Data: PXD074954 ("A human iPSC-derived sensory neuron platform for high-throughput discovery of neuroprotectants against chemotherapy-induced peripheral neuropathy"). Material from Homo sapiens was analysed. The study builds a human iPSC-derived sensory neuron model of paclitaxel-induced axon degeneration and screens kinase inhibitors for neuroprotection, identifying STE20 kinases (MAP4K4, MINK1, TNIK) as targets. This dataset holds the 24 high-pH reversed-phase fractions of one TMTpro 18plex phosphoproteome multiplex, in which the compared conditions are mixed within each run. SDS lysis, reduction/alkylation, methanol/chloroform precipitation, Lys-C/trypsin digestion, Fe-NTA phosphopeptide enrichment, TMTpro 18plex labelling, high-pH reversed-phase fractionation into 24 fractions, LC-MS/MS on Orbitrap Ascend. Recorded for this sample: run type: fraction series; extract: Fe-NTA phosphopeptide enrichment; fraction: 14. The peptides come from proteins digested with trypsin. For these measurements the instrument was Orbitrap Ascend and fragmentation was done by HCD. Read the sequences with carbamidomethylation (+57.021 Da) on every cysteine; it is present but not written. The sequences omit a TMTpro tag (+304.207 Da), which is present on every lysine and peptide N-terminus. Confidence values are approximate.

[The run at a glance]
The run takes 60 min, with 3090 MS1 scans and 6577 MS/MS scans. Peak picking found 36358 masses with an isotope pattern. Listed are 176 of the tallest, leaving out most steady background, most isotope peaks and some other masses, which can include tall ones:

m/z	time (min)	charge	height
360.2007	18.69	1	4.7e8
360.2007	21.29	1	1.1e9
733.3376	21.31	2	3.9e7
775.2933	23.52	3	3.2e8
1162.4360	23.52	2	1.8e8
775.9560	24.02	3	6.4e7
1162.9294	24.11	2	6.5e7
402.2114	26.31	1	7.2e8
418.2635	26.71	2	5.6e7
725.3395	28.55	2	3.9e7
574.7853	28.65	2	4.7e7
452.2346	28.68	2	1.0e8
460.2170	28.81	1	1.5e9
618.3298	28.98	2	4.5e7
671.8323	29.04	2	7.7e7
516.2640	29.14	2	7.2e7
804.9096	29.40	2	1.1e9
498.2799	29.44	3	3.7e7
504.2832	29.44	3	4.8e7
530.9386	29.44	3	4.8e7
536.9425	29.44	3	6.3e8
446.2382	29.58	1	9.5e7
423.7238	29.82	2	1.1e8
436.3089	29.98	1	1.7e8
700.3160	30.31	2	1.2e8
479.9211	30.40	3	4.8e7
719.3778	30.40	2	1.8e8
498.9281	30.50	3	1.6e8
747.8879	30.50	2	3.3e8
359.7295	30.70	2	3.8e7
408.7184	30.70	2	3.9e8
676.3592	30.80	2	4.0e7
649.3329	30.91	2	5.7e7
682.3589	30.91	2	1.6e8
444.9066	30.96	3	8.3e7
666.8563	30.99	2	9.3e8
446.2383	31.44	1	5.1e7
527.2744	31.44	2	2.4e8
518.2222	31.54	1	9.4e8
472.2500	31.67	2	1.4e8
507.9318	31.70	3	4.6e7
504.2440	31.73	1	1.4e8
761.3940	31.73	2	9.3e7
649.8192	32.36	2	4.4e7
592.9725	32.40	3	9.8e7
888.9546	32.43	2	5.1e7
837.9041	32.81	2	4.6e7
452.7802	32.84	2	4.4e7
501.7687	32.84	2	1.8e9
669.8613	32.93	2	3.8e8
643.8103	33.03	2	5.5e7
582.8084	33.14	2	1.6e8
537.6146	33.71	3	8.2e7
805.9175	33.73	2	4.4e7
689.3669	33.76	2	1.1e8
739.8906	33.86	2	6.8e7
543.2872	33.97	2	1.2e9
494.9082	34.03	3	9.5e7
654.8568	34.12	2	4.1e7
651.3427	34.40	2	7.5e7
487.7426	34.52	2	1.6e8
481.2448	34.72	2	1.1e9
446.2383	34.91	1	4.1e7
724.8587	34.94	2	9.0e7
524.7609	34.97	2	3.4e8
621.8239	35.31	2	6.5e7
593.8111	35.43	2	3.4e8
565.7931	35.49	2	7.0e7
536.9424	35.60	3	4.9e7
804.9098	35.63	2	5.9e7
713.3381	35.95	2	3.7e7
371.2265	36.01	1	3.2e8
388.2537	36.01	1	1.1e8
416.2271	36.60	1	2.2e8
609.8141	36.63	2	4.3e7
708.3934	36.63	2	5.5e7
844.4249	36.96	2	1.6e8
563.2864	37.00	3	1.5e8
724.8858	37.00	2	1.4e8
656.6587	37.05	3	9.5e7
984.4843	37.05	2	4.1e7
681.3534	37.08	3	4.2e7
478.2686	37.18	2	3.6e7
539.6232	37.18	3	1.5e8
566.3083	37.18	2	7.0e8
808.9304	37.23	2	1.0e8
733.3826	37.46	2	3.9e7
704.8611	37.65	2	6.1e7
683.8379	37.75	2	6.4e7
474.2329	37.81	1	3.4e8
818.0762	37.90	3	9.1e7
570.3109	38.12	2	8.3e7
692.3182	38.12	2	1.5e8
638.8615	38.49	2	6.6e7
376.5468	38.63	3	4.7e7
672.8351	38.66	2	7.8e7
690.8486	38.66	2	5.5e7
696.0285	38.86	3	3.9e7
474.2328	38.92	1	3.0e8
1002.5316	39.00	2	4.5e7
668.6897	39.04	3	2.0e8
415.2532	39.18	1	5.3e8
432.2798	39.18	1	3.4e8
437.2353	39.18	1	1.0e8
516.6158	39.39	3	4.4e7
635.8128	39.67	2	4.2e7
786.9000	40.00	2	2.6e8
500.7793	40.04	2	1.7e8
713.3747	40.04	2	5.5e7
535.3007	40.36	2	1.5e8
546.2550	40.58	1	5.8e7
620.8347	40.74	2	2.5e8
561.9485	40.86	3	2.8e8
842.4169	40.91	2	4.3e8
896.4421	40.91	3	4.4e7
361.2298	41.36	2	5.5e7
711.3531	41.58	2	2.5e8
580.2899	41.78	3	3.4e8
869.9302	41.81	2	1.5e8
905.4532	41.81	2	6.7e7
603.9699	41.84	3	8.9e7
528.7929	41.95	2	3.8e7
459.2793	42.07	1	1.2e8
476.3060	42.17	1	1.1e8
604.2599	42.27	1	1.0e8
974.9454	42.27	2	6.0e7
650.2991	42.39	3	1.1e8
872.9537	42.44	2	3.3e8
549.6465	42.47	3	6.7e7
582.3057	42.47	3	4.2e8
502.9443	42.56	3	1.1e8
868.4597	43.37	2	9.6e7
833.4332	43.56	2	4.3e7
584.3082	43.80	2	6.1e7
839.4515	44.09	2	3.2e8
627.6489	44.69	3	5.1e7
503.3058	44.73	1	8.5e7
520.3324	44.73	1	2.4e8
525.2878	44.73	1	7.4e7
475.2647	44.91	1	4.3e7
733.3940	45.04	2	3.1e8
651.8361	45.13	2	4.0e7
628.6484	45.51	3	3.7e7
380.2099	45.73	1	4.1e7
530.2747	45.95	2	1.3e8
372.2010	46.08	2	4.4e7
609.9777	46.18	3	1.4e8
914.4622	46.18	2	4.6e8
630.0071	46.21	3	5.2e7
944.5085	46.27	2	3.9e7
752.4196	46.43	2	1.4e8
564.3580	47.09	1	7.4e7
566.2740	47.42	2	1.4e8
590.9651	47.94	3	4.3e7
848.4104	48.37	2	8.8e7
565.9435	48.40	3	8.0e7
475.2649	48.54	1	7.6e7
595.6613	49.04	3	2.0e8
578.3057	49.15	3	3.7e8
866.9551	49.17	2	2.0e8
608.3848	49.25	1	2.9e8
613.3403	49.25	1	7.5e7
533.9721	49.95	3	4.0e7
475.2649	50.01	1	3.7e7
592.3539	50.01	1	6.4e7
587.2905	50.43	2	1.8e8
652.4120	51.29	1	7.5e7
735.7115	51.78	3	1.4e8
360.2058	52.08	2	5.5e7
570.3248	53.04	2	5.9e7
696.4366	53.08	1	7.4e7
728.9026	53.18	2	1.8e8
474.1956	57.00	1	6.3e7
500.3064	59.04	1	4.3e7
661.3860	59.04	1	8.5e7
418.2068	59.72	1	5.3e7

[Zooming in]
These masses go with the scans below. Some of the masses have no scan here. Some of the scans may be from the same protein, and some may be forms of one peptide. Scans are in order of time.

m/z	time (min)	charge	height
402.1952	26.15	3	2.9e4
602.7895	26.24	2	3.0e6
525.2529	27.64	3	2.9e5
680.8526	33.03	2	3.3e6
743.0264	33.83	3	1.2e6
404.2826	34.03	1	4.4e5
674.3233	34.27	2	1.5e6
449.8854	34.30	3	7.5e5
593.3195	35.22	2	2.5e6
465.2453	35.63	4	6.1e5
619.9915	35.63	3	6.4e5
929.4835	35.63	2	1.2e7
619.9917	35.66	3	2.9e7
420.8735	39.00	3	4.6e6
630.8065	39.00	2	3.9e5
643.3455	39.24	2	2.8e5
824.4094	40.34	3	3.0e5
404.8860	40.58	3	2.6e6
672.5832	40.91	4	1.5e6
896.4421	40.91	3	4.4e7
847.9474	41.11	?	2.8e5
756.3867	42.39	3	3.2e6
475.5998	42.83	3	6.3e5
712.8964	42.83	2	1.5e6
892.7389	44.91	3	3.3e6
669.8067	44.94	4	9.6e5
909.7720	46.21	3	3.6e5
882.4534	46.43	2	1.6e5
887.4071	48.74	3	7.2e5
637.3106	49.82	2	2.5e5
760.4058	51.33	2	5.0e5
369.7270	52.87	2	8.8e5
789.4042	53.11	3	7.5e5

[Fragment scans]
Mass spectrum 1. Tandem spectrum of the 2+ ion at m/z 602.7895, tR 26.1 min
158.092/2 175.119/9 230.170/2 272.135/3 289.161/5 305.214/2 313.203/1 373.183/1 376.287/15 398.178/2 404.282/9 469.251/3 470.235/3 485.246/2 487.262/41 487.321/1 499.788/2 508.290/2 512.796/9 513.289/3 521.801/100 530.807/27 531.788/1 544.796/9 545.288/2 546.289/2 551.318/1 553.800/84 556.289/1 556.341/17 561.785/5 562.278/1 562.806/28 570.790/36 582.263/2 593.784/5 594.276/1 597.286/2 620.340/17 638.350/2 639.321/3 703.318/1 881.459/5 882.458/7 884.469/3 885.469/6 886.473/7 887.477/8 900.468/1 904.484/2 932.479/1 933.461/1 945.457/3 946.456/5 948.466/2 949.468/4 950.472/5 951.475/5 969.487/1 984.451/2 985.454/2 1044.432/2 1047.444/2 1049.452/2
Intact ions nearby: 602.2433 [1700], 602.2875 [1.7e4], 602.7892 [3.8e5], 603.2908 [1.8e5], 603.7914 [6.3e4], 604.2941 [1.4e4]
Peptide candidates:
1. VM[+15.9949]S[+79.9663]PTNR - 99%
Assigned peaks: 158.092 y1-NH3, 175.119 y1, 272.135 y2-NH3, 289.161 y2, 305.214 intact tag, 373.183 y3-NH3, 376.287 a1, 404.282 b1, 469.251 y4-H2O, 470.235 y4-NH3, 487.262 y4, 487.321 b2-CH4SO, 551.318 b2, 553.800 p-H3PO4 2+, 556.289 y5-H3PO4, 570.790 p-CH4SO 2+, 593.784 p-H2O 2+, 594.276 p-NH3 2+, 620.340 b3-H3PO4, 703.318 y6-H3PO4, 932.479 b6-H3PO4

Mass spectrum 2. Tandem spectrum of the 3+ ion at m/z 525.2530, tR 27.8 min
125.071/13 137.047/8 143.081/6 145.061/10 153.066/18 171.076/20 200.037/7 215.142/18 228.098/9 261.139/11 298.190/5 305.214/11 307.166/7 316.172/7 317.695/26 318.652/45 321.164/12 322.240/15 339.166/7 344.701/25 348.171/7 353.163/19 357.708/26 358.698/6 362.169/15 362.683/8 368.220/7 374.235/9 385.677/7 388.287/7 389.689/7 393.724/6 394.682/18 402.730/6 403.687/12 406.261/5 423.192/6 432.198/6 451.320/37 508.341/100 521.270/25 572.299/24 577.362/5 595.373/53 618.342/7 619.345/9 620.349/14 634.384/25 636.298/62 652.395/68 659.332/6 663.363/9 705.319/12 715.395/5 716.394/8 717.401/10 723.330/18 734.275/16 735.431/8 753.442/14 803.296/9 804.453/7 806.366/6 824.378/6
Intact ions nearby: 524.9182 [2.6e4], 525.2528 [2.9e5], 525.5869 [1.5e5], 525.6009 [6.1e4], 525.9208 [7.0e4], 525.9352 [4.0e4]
Peptide candidates:
1. SM[+15.9949]N[+0.9840]S[+79.9663]TGSGK - 35%
Assigned peaks: 145.061 internal GS, 298.190 y3 2+, 305.214 intact tag, 317.695 y4-H2O 2+, 368.220 y5-H2O 2+, 451.320 y1, 508.341 y2, 521.270 b2-H2O, 577.362 y3-H2O, 595.373 y3, 634.384 y4-H2O, 636.298 b3-H2O, 652.395 y4, 723.330 b4-H3PO4, 735.431 y5-H2O, 753.442 y5, 803.296 b4-H2O, 824.378 b5-H3PO4

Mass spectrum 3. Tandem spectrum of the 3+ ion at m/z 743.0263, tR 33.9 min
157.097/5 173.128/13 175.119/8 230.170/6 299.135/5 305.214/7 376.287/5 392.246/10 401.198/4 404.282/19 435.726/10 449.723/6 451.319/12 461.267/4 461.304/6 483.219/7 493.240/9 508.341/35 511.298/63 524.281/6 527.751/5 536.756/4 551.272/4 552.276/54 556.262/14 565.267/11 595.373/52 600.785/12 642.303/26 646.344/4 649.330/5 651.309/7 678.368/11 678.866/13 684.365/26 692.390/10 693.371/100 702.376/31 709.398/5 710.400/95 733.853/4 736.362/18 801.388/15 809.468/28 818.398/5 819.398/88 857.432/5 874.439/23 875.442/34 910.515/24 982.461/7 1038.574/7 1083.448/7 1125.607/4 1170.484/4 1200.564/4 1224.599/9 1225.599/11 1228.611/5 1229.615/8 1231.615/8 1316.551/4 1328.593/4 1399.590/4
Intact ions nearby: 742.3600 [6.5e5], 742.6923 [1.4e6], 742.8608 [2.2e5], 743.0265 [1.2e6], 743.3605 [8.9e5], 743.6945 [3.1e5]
Peptide candidates:
1. SCPST[+79.9663]PSSGATVDSGK at M+1 - 90%
2. SCPSTPS[+79.9663]SGATVDSGK at M+1 - 5%
Positional isomers that this scan does not fully resolve.
Assigned peaks (best match): 305.214 intact tag, 392.246 b1, 451.319 y1, 508.341 y2, 524.281 a2, 552.276 b2, 595.373 y3, 646.344 y11-H2O 2+, 649.330 b3, 692.390 y4-H2O, 693.371 y4-NH3, 710.400 y4, 736.362 b4, 809.468 y5, 819.398 b5-H3PO4, 910.515 y6, 1038.574 y8, 1083.448 b7-H2O, 1125.607 y9, 1170.484 b8-H2O, 1316.551 b10, 1399.590 b11-H2O

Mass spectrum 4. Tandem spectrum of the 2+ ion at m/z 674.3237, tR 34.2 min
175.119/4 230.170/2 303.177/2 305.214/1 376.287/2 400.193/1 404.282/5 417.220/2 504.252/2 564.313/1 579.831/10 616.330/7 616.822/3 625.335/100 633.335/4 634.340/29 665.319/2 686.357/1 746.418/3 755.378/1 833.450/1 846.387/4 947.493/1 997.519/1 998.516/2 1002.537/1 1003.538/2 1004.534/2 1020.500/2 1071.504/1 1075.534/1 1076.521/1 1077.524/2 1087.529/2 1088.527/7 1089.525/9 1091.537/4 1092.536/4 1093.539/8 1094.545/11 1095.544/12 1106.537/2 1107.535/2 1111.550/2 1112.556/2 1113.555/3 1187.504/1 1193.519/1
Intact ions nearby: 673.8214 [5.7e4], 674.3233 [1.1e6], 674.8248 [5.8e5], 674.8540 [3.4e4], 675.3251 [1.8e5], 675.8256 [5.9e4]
Peptide candidates:
1. VCS[+79.9663]LSNQR - 98%
Assigned peaks: 175.119 y1, 303.177 y2, 305.214 intact tag, 376.287 a1, 400.193 y3-NH3, 404.282 b1, 417.220 y3, 504.252 y4, 564.313 b2, 625.335 p-H3PO4 2+, 633.335 b3-H3PO4, 665.319 p-H2O 2+, 686.357 y6-H3PO4, 746.418 b4-H3PO4, 833.450 b5-H3PO4, 846.387 y7-H3PO4, 947.493 b6-H3PO4

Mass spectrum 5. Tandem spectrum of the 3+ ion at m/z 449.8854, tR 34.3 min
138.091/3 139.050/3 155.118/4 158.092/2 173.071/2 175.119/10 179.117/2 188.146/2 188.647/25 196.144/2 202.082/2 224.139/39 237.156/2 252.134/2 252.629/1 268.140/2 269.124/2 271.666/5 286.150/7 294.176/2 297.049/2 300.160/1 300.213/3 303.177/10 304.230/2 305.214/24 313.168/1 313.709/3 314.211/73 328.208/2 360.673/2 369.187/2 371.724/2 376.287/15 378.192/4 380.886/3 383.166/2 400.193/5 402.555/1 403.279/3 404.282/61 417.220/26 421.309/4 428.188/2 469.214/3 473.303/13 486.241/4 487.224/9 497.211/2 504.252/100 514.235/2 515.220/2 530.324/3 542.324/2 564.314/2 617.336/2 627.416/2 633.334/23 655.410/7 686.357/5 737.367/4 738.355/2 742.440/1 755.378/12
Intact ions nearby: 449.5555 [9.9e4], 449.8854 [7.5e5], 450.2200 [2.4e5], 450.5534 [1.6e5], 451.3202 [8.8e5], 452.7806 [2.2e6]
Same neutral mass as scan 4, in a different charge state and at about the same time. Recurring here: that scan's b1, b2, y1, y2, y3 and y4.
Peptide candidates:
1. VCS[+79.9663]LSNQR - 99%
Assigned peaks: 158.092 y1-NH3, 175.119 y1, 202.082 internal SN, 252.629 y4 2+, 286.150 y2-NH3, 303.177 y2, 305.214 intact tag, 376.287 a1, 400.193 y3-NH3, 404.282 b1, 417.220 y3, 486.241 y4-H2O, 487.224 y4-NH3, 504.252 y4, 564.314 b2, 617.336 y5, 633.334 b3-H3PO4, 686.357 y6-H3PO4

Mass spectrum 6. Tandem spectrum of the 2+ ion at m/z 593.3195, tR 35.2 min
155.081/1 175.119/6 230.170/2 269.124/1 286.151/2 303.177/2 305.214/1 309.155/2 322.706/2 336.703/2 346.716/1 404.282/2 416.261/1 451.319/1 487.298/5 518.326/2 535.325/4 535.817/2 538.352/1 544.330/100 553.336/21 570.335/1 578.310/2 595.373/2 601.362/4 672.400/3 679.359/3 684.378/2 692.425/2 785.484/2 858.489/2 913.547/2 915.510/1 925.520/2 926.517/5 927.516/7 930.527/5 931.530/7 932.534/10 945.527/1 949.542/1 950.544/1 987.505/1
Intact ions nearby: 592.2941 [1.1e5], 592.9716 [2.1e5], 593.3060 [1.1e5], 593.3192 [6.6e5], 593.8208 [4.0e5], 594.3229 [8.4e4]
Peptide candidates:
1. VNT[+79.9663]ALQR - 99%
Assigned peaks: 175.119 y1, 286.151 y2-NH3, 303.177 y2, 305.214 intact tag, 404.282 b1, 416.261 y3, 487.298 y4, 518.326 b2, 544.330 p-H3PO4 2+, 570.335 y5-H3PO4, 601.362 b3-H3PO4, 672.400 b4-H3PO4, 684.378 y6-H3PO4, 785.484 b5-H3PO4, 913.547 b6-H3PO4

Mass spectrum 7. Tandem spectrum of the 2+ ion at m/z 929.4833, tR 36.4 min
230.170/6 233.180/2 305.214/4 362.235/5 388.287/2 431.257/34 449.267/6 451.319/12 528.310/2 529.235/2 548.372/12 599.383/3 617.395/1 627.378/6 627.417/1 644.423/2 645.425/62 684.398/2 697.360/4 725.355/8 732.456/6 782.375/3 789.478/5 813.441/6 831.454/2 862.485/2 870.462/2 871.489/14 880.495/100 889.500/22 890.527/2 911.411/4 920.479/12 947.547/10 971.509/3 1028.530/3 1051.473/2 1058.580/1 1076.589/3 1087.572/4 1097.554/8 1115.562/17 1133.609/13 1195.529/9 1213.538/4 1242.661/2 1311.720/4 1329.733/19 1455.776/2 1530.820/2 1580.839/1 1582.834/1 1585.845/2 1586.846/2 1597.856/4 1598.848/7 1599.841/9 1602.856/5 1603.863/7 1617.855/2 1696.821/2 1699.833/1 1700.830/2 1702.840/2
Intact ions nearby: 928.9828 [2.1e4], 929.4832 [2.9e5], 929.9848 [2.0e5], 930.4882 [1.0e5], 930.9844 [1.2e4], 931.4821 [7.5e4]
Peptide candidates:
1. GS[+79.9663]PVGEGTGSPPK - 99%
Assigned peaks: 305.214 intact tag, 362.235 b1, 431.257 b2-H3PO4, 451.319 y1, 528.310 b3-H3PO4, 529.235 b2, 548.372 y2, 627.378 b4-H3PO4, 627.417 y3-H2O, 645.425 y3, 684.398 b5-H3PO4, 697.360 a4, 725.355 b4, 732.456 y4, 782.375 b5, 789.478 y5, 813.441 b6-H3PO4, 870.462 b7-H3PO4, 880.495 p-H3PO4 2+, 890.527 y6, 911.411 b6, 920.479 p-H2O 2+, 947.547 y7, 971.509 b8-H3PO4, 1028.530 b9-H3PO4, 1051.473 b8-H2O, 1058.580 y8-H2O, 1076.589 y8, 1115.562 b10-H3PO4, 1133.609 y9, 1195.529 b10-H2O, 1213.538 b10, 1311.720 y11-H2O, 1329.733 y11

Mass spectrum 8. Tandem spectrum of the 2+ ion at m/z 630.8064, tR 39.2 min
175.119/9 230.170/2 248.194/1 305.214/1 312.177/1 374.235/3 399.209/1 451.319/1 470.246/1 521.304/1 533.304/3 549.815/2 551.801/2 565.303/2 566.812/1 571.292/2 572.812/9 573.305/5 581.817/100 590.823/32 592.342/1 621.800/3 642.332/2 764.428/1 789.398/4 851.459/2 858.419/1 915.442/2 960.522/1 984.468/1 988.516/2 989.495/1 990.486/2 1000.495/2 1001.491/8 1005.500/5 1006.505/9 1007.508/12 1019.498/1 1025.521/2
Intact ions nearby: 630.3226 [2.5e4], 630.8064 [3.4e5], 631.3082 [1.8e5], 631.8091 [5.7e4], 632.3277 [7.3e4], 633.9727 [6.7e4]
Peptide candidates:
1. S[+79.9663]FATASHR - 99%
Assigned peaks: 175.119 y1, 305.214 intact tag, 312.177 y2, 399.209 y3, 470.246 y4, 521.304 b2-H3PO4, 571.292 y5, 581.817 p-H3PO4 2+, 592.342 b3-H3PO4, 621.800 p-H2O 2+, 642.332 y6, 764.428 b5-H3PO4, 789.398 y7, 851.459 b6-H3PO4, 988.516 b7-H3PO4

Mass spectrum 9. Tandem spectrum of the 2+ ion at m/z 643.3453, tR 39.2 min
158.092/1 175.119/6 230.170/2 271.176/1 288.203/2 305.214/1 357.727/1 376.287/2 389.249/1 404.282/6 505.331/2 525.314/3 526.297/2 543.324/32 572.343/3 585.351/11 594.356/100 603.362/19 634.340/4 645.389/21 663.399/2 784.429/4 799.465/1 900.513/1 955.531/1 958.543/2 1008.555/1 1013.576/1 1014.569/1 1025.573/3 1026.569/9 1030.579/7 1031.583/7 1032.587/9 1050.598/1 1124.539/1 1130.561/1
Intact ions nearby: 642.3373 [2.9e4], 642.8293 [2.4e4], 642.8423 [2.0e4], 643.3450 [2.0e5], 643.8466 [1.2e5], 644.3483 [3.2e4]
Peptide candidates:
1. VTAS[+79.9663]PGTLR - 99%
Assigned peaks: 158.092 y1-NH3, 175.119 y1, 271.176 y2-NH3, 288.203 y2, 305.214 intact tag, 376.287 a1, 389.249 y3, 404.282 b1, 505.331 b2, 525.314 y5-H2O, 526.297 y5-NH3, 543.324 y5, 594.356 p-H3PO4 2+, 634.340 p-H2O 2+, 645.389 b4-H3PO4, 784.429 y8-H3PO4, 799.465 b6-H3PO4, 900.513 b7-H3PO4

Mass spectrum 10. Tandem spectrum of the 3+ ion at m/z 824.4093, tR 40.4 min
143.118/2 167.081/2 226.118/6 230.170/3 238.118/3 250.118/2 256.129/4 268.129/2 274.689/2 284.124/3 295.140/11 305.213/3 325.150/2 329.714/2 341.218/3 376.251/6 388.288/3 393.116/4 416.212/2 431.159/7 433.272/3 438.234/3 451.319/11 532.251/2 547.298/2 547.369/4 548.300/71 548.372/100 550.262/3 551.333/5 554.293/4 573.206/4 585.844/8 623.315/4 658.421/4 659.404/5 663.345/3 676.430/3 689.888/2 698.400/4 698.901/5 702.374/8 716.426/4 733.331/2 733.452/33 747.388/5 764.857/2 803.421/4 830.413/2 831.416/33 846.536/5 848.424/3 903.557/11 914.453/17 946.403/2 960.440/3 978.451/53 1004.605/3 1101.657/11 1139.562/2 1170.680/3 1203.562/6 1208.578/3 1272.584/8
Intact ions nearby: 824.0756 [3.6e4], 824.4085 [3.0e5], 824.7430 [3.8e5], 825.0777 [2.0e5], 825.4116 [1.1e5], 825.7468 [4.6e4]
Peptide candidates:
1. AGDPGEM[+15.9949]PQS[+79.9663]PTGLGQPK - 99%
Assigned peaks: 226.118 internal PQ, 238.118 internal PTG-H2O, 256.129 internal PTG, 274.689 y2 2+, 284.124 internal PGE, 305.213 intact tag, 376.251 b1, 393.116 internal PQS[+79.9663], 431.159 internal PGEM[+15.9949], 433.272 b2, 451.319 y1, 548.300 b3, 548.372 y2, 551.333 y8 2+, 554.293 internal PTGLGQ, 585.844 y9-H3PO4 2+, 658.421 y3-H2O, 659.404 y3-NH3, 676.430 y3, 698.400 y11-H3PO4 2+, 698.901 y11-H3PO4 2+ isotope, 702.374 b5, 716.426 y4-NH3, 733.452 y4, 747.388 y11 2+, 803.421 a6, 831.416 b6, 846.536 y5, 903.557 y6, 914.453 b7-CH4SO, 960.440 b7-H2O, 978.451 b7, 1004.605 y7, 1101.657 y8, 1139.562 b9-CH4SO, 1170.680 y9-H3PO4, 1203.562 b9, 1272.584 b10-H3PO4

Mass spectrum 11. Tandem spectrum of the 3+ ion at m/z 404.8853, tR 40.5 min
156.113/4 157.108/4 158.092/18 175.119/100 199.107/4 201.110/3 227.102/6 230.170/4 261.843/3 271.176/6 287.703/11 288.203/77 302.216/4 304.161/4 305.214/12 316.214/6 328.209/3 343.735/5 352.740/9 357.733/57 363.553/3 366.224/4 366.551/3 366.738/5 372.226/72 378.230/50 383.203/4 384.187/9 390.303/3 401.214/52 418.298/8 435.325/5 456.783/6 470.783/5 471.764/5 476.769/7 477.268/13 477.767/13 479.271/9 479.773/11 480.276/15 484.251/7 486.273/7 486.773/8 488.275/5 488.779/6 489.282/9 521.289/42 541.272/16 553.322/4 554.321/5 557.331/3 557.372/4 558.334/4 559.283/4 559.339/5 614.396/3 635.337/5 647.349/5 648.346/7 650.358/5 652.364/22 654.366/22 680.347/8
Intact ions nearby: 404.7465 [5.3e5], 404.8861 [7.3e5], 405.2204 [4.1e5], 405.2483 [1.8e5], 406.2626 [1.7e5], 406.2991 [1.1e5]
Peptide candidates:
1. LRGT[+79.9663]PER - 99%
Assigned peaks: 157.108 y1-H2O, 158.092 y1-NH3, 175.119 y1, 199.107 internal PE-CO, 201.110 y3 2+, 227.102 internal PE, 287.703 b2 2+, 304.161 y2, 305.214 intact tag, 316.214 b3 2+, 357.733 b4-H3PO4 2+, 372.226 p-H3PO4 3+, 383.203 y3-H2O, 384.187 y3-NH3, 390.303 a1, 401.214 y3, 418.298 b1, 470.783 b6-H3PO4 2+, 484.251 y4-H3PO4, 541.272 y5-H3PO4, 557.372 b2-NH3, 614.396 b3-NH3

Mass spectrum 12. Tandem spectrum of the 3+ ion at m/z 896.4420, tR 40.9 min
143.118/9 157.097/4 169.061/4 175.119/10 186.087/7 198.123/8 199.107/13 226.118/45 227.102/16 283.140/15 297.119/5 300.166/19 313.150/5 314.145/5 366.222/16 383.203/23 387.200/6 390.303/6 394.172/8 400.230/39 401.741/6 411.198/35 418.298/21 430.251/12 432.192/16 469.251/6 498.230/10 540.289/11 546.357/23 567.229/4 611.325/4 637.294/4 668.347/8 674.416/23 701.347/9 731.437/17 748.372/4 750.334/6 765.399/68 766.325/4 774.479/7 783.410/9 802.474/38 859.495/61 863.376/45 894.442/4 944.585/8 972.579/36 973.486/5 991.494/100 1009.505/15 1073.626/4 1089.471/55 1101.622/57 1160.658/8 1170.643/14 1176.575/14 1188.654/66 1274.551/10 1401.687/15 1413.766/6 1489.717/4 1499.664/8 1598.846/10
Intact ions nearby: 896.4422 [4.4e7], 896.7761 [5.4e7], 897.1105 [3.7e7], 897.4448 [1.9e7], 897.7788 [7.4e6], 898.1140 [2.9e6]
Peptide candidates:
1. LQQGAGLESPQGQPEPGAAS[+79.9663]PQR - 99%
Assigned peaks: 175.119 y1, 186.087 internal QG, 198.123 internal PQ-CO, 199.107 internal PE-CO, 226.118 internal PQ, 227.102 internal PE, 283.140 internal PQG, 313.150 internal SPQ, 314.145 internal QQG, 383.203 y3-NH3, 390.303 a1, 400.230 y3, 411.198 internal PQGQ, 418.298 b1, 432.192 y8 2+, 469.251 y4-H3PO4, 540.289 y5-H3PO4, 546.357 b2, 567.229 y4, 611.325 y6-H3PO4, 637.294 internal PQGQPE, 668.347 y7-H3PO4, 674.416 b3, 701.347 y14-H3PO4 2+, 731.437 b4, 750.334 y14 2+, 765.399 y8-H3PO4, 766.325 y7, 774.479 a5, 802.474 b5, 859.495 b6, 863.376 y8, 894.442 y9-H3PO4, 944.585 a7, 972.579 b7, 991.494 y10-H3PO4, 1073.626 a8, 1089.471 y10, 1101.622 b8, 1160.658 a9, 1170.643 b9-H2O, 1176.575 y12-H3PO4, 1188.654 b9, 1274.551 y12, 1401.687 y14-H3PO4, 1413.766 b11, 1499.664 y14, 1598.846 b13

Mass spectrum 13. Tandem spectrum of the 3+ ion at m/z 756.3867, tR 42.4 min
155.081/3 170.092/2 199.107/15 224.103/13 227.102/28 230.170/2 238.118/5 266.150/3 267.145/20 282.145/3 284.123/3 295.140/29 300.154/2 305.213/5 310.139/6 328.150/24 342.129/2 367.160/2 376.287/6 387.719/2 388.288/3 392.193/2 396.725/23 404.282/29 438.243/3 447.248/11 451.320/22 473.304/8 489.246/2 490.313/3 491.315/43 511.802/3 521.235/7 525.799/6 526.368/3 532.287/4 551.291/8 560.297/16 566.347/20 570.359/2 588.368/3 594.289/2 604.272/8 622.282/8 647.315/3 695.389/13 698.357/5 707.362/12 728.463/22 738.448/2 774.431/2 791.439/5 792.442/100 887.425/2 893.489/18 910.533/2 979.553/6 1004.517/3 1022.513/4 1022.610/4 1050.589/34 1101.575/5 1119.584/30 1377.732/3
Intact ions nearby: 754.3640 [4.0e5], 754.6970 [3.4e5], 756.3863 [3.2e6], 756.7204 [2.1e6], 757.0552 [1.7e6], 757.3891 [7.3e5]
Peptide candidates:
1. VSPPAPGS[+79.9663]APETPEDK - 99%
Assigned peaks: 155.081 internal PG, 199.107 internal TP, 227.102 internal PE, 266.150 internal PPA, 282.145 internal SPP, 305.213 intact tag, 310.139 internal PET-H2O, 328.150 internal PET, 342.129 internal PED, 376.287 a1, 387.719 y4-H2O 2+, 396.725 y4 2+, 404.282 b1, 438.243 y5-H2O 2+, 447.248 y5 2+, 451.320 y1, 473.304 b2-H2O, 491.315 b2, 551.291 y7-H2O 2+, 560.297 y7 2+, 566.347 y2, 570.359 b3-H2O, 588.368 b3, 695.389 y3, 707.362 y11-H3PO4 2+, 738.448 b5-H2O, 774.431 y4-H2O, 792.442 y4, 893.489 y5, 910.533 b7, 979.553 b8-H3PO4, 1004.517 y6-H2O, 1050.589 b9-H3PO4, 1101.575 y7-H2O, 1119.584 y7, 1377.732 b12-H3PO4

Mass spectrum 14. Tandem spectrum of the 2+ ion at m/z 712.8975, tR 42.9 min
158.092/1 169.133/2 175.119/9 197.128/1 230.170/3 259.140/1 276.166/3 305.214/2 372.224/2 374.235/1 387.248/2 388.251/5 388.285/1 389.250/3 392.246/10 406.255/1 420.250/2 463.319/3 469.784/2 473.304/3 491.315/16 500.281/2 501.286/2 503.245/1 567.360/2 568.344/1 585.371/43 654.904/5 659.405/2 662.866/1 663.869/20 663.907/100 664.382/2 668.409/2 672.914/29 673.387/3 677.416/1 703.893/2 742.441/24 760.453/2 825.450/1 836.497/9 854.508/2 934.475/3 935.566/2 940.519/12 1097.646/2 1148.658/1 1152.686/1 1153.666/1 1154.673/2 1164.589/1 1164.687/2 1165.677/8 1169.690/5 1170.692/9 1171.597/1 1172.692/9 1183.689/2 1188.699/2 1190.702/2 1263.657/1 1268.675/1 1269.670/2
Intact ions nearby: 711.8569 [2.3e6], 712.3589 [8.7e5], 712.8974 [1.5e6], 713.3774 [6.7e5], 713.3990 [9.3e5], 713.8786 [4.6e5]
Peptide candidates:
1. SVPAT[+79.9663]PVLTR - 99%
Assigned peaks: 158.092 y1-NH3, 169.133 internal VP-CO, 175.119 y1, 197.128 internal VP, 259.140 y2-NH3, 276.166 y2, 305.214 intact tag, 372.224 y3-NH3, 389.250 y3, 392.246 b1, 463.319 a2, 473.304 b2-H2O, 491.315 b2, 567.360 y5-H2O, 568.344 y5-NH3, 585.371 y5, 659.405 b4, 663.907 p-H3PO4 2+, 668.409 y6-H3PO4, 703.893 p-H2O 2+, 742.441 b5-H3PO4, 836.497 y8-H3PO4, 934.475 y8, 935.566 y9-H3PO4, 1152.686 b9-H3PO4

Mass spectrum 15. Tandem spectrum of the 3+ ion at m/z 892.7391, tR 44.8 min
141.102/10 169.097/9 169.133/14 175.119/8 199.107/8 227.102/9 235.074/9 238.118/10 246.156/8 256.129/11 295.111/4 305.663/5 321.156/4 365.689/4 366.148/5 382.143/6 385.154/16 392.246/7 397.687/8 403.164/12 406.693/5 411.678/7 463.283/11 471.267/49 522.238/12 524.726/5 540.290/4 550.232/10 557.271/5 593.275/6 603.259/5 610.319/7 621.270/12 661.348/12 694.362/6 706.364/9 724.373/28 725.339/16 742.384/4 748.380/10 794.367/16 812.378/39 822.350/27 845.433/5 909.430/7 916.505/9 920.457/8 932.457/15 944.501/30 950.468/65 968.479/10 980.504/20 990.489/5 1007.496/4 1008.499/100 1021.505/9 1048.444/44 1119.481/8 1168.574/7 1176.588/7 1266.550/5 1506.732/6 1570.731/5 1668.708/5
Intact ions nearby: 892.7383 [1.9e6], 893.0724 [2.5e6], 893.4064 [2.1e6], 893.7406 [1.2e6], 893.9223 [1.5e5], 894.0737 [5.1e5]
Peptide candidates:
1. SAM[+15.9949]DSPVPASM[+15.9949]FAPEPSS[+79.9663]PGAAR - 95%
Assigned peaks: 141.102 internal PA-CO, 169.097 internal PA, 175.119 y1, 199.107 internal PE-CO, 227.102 internal PE, 235.074 internal SM[+15.9949], 238.118 internal PAS-H2O, 246.156 y2, 256.129 internal PAS, 295.111 internal M[+15.9949]F, 366.148 internal M[+15.9949]FA, 382.143 internal SM[+15.9949]F, 392.246 b1, 403.164 y8-NH3 2+, 411.678 y8 2+, 463.283 b2, 471.267 y5, 524.726 y10 2+, 540.290 y6-H3PO4, 550.232 internal PASM[+15.9949]F, 610.319 b3, 621.270 internal PASM[+15.9949]FA, 661.348 b4-CH4SO, 724.373 y8-H3PO4, 725.339 b4, 748.380 b5-CH4SO, 794.367 b5-H2O, 812.378 b5, 822.350 y8, 845.433 b6-CH4SO, 909.430 b6, 944.501 b7-CH4SO, 950.468 y10-H3PO4, 980.504 a7, 990.489 b7-H2O, 1008.499 b7, 1021.505 y11-H3PO4, 1048.444 y10, 1119.481 y11, 1168.574 y12-H3PO4, 1176.588 b9, 1266.550 y12, 1570.731 y16-H3PO4, 1668.708 y16

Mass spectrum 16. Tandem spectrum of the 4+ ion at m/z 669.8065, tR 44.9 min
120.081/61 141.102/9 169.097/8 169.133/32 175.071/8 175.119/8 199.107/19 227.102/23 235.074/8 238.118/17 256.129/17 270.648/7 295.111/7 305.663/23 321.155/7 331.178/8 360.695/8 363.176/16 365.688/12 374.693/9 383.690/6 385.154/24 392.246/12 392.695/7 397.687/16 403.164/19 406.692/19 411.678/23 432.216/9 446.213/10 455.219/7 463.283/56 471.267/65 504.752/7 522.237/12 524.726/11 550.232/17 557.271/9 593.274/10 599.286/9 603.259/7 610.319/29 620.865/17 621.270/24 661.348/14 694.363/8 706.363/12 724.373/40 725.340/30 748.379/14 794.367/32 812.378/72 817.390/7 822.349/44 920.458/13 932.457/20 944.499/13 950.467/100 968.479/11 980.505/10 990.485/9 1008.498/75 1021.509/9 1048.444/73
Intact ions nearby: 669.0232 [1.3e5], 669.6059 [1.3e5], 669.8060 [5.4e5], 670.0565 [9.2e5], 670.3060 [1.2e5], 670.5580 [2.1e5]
Same neutral mass as scan 15, at another charge and at about the same time. Shared peaks include scan 15's b5, b7, y1, y5, y8, y8 2+, y10 and y10 2+.
Peptide candidates:
1. SAM[+15.9949]DSPVPASM[+15.9949]FAPEPSS[+79.9663]PGAAR - 95%
Assigned peaks: 120.081 immonium F, 141.102 internal PA-CO, 169.097 internal PA, 175.119 y1, 199.107 internal PE-CO, 227.102 internal PE, 235.074 internal SM[+15.9949], 238.118 internal PAS-H2O, 256.129 internal PAS, 270.648 y6-H3PO4 2+, 295.111 internal M[+15.9949]F, 392.246 b1, 403.164 y8-NH3 2+, 411.678 y8 2+, 463.283 b2, 471.267 y5, 524.726 y10 2+, 550.232 internal PASM[+15.9949]F, 599.286 internal PVPASM[+15.9949], 610.319 b3, 621.270 internal PASM[+15.9949]FA, 661.348 b4-CH4SO, 724.373 y8-H3PO4, 725.340 b4, 748.379 b5-CH4SO, 794.367 b5-H2O, 812.378 b5, 822.349 y8, 944.499 b7-CH4SO, 950.467 y10-H3PO4, 980.505 a7, 990.485 b7-H2O, 1008.498 b7, 1021.509 y11-H3PO4, 1048.444 y10

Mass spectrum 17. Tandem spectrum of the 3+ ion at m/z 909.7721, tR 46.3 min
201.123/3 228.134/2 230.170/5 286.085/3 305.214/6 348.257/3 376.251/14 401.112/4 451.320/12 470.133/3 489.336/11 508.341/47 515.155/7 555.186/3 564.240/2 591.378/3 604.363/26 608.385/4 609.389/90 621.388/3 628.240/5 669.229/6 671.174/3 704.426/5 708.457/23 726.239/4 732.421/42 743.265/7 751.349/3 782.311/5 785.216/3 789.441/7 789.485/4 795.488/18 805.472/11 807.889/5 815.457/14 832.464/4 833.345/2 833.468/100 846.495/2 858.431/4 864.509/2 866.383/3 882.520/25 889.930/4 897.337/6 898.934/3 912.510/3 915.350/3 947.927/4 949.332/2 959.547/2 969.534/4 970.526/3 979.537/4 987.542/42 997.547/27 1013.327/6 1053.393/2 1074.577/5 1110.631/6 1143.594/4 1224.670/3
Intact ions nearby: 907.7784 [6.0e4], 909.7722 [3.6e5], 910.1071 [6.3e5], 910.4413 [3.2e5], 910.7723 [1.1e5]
Peptide candidates:
1. ALDQTPGSS[+79.9663]M[+15.9949]DNLDSSVTGK - 98%
Assigned peaks: 201.123 internal VT, 228.134 internal NL, 305.214 intact tag, 348.257 a1, 376.251 b1, 451.320 y1, 489.336 b2, 508.341 y2, 591.378 y3-H2O, 604.363 b3, 609.389 y3, 671.174 internal PGSS[+79.9663]M[+15.9949]D, 704.426 a4, 708.457 y4, 732.421 b4, 795.488 y5, 805.472 a5, 815.457 b5-H2O, 833.468 b5, 864.509 y6-H2O, 882.520 y6, 898.934 y15-H3PO4 2+, 912.510 b6-H2O, 947.927 y15 2+, 959.547 a7, 969.534 b7-H2O, 979.537 y7-H2O, 987.542 b7, 997.547 y7, 1074.577 b8, 1110.631 y8, 1143.594 b9-H3PO4, 1224.670 y9

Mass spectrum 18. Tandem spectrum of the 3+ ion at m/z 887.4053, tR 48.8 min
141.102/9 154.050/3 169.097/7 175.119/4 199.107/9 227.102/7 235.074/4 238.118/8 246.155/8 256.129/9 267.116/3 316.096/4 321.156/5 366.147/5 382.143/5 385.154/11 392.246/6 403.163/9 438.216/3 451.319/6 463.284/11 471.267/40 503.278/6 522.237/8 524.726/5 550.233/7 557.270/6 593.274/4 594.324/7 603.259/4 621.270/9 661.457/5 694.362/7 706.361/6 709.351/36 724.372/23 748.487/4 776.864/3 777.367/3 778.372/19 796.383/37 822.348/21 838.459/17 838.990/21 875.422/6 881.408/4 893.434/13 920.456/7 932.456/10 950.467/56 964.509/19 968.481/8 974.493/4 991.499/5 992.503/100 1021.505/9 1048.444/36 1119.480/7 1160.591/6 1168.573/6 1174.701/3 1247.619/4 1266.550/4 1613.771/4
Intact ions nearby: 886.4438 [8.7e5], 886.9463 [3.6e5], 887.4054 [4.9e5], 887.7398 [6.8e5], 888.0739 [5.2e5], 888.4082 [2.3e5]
Relative to scan 15, this peptide measures about 16.00 Da lighter. Shared peaks include scan 15's y1, y2, y5, y8, y10, y10 2+, y11 and y12. Shifted by that mass: scan 15's b3 to 594.324, b4 to 709.351, b5 to 796.383, b6 to 893.434, b7 to 992.503.
Peptide candidates:
1. SAMDSPVPASM[+15.9949]FAPEPSS[+79.9663]PGAAR - 85%
2. SAMDSPVPASM[+15.9949]FAPEPS[+79.9663]SPGAAR - 10%
Positional isomers that this scan does not fully resolve.
Assigned peaks (best match): 141.102 internal PA-CO, 169.097 internal PA, 175.119 y1, 199.107 internal PE-CO, 227.102 internal PE, 235.074 internal SM[+15.9949], 238.118 internal PAS-H2O, 246.155 y2, 256.129 internal PAS, 366.147 internal M[+15.9949]FA, 382.143 internal SM[+15.9949]F, 392.246 b1, 403.163 y8-NH3 2+, 463.284 b2, 471.267 y5, 524.726 y10 2+, 550.233 internal PASM[+15.9949]F, 594.324 b3, 621.270 internal PASM[+15.9949]FA, 709.351 b4, 724.372 y8-H3PO4, 778.372 b5-H2O, 796.383 b5, 822.348 y8, 875.422 b6-H2O, 881.408 p-H2O 3+, 893.434 b6, 950.467 y10-H3PO4, 964.509 a7, 974.493 b7-H2O, 992.503 b7, 1021.505 y11-H3PO4, 1048.444 y10, 1119.480 y11, 1160.591 b9, 1168.573 y12-H3PO4, 1247.619 b10, 1266.550 y12

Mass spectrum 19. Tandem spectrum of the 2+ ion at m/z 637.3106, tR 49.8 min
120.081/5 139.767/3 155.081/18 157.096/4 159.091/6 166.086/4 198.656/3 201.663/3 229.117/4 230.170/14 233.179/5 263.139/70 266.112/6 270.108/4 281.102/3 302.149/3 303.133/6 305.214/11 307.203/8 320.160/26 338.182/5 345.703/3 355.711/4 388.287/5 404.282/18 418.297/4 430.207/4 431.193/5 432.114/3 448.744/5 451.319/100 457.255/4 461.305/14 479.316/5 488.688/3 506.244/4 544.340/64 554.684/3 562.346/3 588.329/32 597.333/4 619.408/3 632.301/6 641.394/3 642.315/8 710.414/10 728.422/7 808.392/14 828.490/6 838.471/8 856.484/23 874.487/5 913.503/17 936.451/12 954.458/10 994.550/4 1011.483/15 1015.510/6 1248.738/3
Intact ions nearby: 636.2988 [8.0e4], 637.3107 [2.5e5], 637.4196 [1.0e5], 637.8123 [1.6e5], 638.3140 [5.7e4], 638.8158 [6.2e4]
Peptide candidates:
1. VGT[+79.9663]PSQGPF - 99%
Assigned peaks: 120.081 immonium F, 155.081 internal GP, 166.086 y1, 263.139 y2, 302.149 y3-H2O, 305.214 intact tag, 320.160 y3, 404.282 b1, 430.207 y4-H2O, 431.193 y4-NH3, 461.305 b2, 544.340 b3-H3PO4, 632.301 y6, 641.394 b4-H3PO4, 642.315 b3, 728.422 b5-H3PO4, 808.392 b5-H2O, 856.484 b6-H3PO4, 913.503 b7-H3PO4, 936.451 b6-H2O, 954.458 b6, 1011.483 b7

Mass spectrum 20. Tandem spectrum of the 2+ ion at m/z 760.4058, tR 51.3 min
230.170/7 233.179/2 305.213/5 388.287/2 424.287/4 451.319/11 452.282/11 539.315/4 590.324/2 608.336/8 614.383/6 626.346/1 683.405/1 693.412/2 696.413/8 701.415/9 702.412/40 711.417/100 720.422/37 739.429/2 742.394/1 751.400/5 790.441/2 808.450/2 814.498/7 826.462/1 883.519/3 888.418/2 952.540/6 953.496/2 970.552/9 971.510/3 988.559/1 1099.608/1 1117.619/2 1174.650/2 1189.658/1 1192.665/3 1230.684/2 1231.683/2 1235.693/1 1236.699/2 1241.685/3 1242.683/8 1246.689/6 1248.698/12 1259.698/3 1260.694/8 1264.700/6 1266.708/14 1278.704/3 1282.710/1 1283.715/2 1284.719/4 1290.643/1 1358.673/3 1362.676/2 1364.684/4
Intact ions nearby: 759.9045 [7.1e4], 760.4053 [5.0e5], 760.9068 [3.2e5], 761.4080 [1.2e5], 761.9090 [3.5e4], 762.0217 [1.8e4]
Peptide candidates:
1. FSS[+79.9663]LSYK - 90%
2. FSSLS[+79.9663]YK - 5%
Positional isomers that this scan does not fully resolve.
Assigned peaks (best match): 305.213 intact tag, 424.287 a1, 451.319 y1, 452.282 b1, 539.315 b2, 608.336 b3-H3PO4, 614.383 y2, 683.405 y3-H2O, 701.415 y3, 711.417 p-H3PO4 2+, 751.400 p-H2O 2+, 808.450 b5-H3PO4, 814.498 y4, 883.519 y5-H3PO4, 888.418 b5-H2O, 970.552 y6-H3PO4, 971.510 b6-H3PO4

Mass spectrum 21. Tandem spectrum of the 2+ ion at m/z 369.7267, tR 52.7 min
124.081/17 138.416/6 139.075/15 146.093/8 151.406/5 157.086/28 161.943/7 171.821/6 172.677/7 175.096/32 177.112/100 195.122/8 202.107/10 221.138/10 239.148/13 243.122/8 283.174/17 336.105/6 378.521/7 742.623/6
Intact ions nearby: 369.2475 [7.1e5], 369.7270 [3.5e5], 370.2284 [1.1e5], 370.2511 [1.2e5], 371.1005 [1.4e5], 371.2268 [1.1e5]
Peptide candidates: none found

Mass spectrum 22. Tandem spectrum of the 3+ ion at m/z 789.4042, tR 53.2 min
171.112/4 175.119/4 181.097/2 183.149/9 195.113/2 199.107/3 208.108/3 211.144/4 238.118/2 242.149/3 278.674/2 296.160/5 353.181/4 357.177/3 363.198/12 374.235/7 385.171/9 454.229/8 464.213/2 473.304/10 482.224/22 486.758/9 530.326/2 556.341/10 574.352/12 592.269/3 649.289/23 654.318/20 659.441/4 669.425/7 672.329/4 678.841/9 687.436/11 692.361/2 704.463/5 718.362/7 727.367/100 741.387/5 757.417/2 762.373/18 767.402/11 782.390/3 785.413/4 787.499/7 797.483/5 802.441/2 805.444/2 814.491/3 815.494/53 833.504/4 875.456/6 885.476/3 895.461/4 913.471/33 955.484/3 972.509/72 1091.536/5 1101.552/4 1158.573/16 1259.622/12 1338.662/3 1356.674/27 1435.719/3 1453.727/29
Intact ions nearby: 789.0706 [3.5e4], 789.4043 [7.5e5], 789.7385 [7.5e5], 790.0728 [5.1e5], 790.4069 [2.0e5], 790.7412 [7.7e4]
Peptide candidates:
1. S[+79.9663]VTIQPPTGEPLLGNDSTR - 99%
Assigned peaks: 171.112 internal LG, 175.119 y1, 181.097 internal PT-H2O, 183.149 internal PL-CO, 195.113 internal PP, 199.107 internal PT, 211.144 internal PL, 242.149 internal IQ, 296.160 internal PPT, 353.181 internal PPTG, 363.198 y3, 385.171 internal PTGE, 473.304 b2-H3PO4, 482.224 internal PPTGE, 486.758 y9 2+, 574.352 b3-H3PO4, 592.269 y5, 649.289 y6, 654.318 b3-H2O, 672.329 b3, 678.841 y13 2+, 687.436 b4-H3PO4, 718.362 y14-H2O 2+, 727.367 y14 2+, 757.417 a4, 762.373 y7, 767.402 b4-H2O, 782.390 y15-H2O 2+, 785.413 b4, 815.494 b5-H3PO4, 875.456 y8, 885.476 a5, 895.461 b5-H2O, 913.471 b5, 955.484 y9-NH3, 972.509 y9, 1101.552 y10, 1158.573 y11, 1259.622 y12, 1338.662 y13-H2O, 1356.674 y13, 1435.719 y14-H2O, 1453.727 y14

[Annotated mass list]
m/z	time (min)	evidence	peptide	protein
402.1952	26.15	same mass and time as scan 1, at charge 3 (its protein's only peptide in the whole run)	VM[+15.9949]S[+79.9663]PTNR	RERE (rests on one peptide)
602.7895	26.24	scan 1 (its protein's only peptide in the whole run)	VM[+15.9949]S[+79.9663]PTNR	RERE (rests on one peptide)
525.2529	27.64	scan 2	SM[+15.9949]N[+0.9840]S[+79.9663]TGSGK (only a guess)	ITPRID2, if the peptide is right
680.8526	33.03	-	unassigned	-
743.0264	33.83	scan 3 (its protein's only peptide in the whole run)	SCPST[+79.9663]PSSGATVDSGK at M+1 (site uncertain)	MICAL3 (rests on one peptide)
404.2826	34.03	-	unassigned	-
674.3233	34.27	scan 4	VCS[+79.9663]LSNQR	ITPRID2
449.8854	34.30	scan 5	VCS[+79.9663]LSNQR	ITPRID2
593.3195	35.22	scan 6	VNT[+79.9663]ALQR	ITPRID2
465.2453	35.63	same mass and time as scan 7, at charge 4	GS[+79.9663]PVGEGTGSPPK	ADD1
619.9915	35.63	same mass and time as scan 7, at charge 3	GS[+79.9663]PVGEGTGSPPK	ADD1
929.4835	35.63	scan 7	GS[+79.9663]PVGEGTGSPPK	ADD1
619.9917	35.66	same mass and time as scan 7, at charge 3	GS[+79.9663]PVGEGTGSPPK	ADD1
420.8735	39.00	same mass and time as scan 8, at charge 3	S[+79.9663]FATASHR	BCLAF1
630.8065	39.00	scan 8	S[+79.9663]FATASHR	BCLAF1
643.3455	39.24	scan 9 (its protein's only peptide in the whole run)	VTAS[+79.9663]PGTLR	SFSWAP (rests on one peptide)
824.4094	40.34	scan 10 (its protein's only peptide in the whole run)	AGDPGEM[+15.9949]PQS[+79.9663]PTGLGQPK	BAZ2A (rests on one peptide)
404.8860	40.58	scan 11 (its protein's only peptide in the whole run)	LRGT[+79.9663]PER	MICAL3 (rests on one peptide)
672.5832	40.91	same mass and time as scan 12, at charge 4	LQQGAGLESPQGQPEPGAAS[+79.9663]PQR	CCDC86
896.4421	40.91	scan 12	LQQGAGLESPQGQPEPGAAS[+79.9663]PQR	CCDC86
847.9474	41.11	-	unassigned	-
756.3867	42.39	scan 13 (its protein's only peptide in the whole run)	VSPPAPGS[+79.9663]APETPEDK	MYO9B (rests on one peptide)
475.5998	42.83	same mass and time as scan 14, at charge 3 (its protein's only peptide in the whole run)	SVPAT[+79.9663]PVLTR	CCDC120 (rests on one peptide)
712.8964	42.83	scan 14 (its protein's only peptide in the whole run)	SVPAT[+79.9663]PVLTR	CCDC120 (rests on one peptide)
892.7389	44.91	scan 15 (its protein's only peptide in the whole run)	SAM[+15.9949]DSPVPASM[+15.9949]FAPEPSS[+79.9663]PGAAR	GTPBP1 (rests on one peptide)
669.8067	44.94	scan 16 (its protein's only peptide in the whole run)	SAM[+15.9949]DSPVPASM[+15.9949]FAPEPSS[+79.9663]PGAAR	GTPBP1 (rests on one peptide)
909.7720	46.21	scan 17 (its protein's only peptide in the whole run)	ALDQTPGSS[+79.9663]M[+15.9949]DNLDSSVTGK	ROBO2 (rests on one peptide)
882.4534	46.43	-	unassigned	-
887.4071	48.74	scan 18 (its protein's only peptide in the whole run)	SAMDSPVPASM[+15.9949]FAPEPSS[+79.9663]PGAAR (site uncertain)	GTPBP1 (rests on one peptide)
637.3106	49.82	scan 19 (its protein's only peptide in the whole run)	VGT[+79.9663]PSQGPF	WWC1 (rests on one peptide)
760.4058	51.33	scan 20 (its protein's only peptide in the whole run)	FSS[+79.9663]LSYK (site uncertain)	PAG1 (rests on one peptide)
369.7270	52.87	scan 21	unassigned	-
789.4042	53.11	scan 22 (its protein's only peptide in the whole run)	S[+79.9663]VTIQPPTGEPLLGNDSTR	VANGL1 (rests on one peptide)

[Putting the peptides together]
- Scans 3 and 11: 2 peptides of [F-actin]-monooxygenase MICAL3 (MICAL3, Q7RTP6). These scans cover residues 884-890 and 1759-1774 of its 2002 residues.
- Scans 4, 5 and 6: 2 peptides of Protein ITPRID2 (ITPRID2, P28290). These scans cover residues 691-697 and 702-709 of its 1259 residues. Scan 2 may belong here too.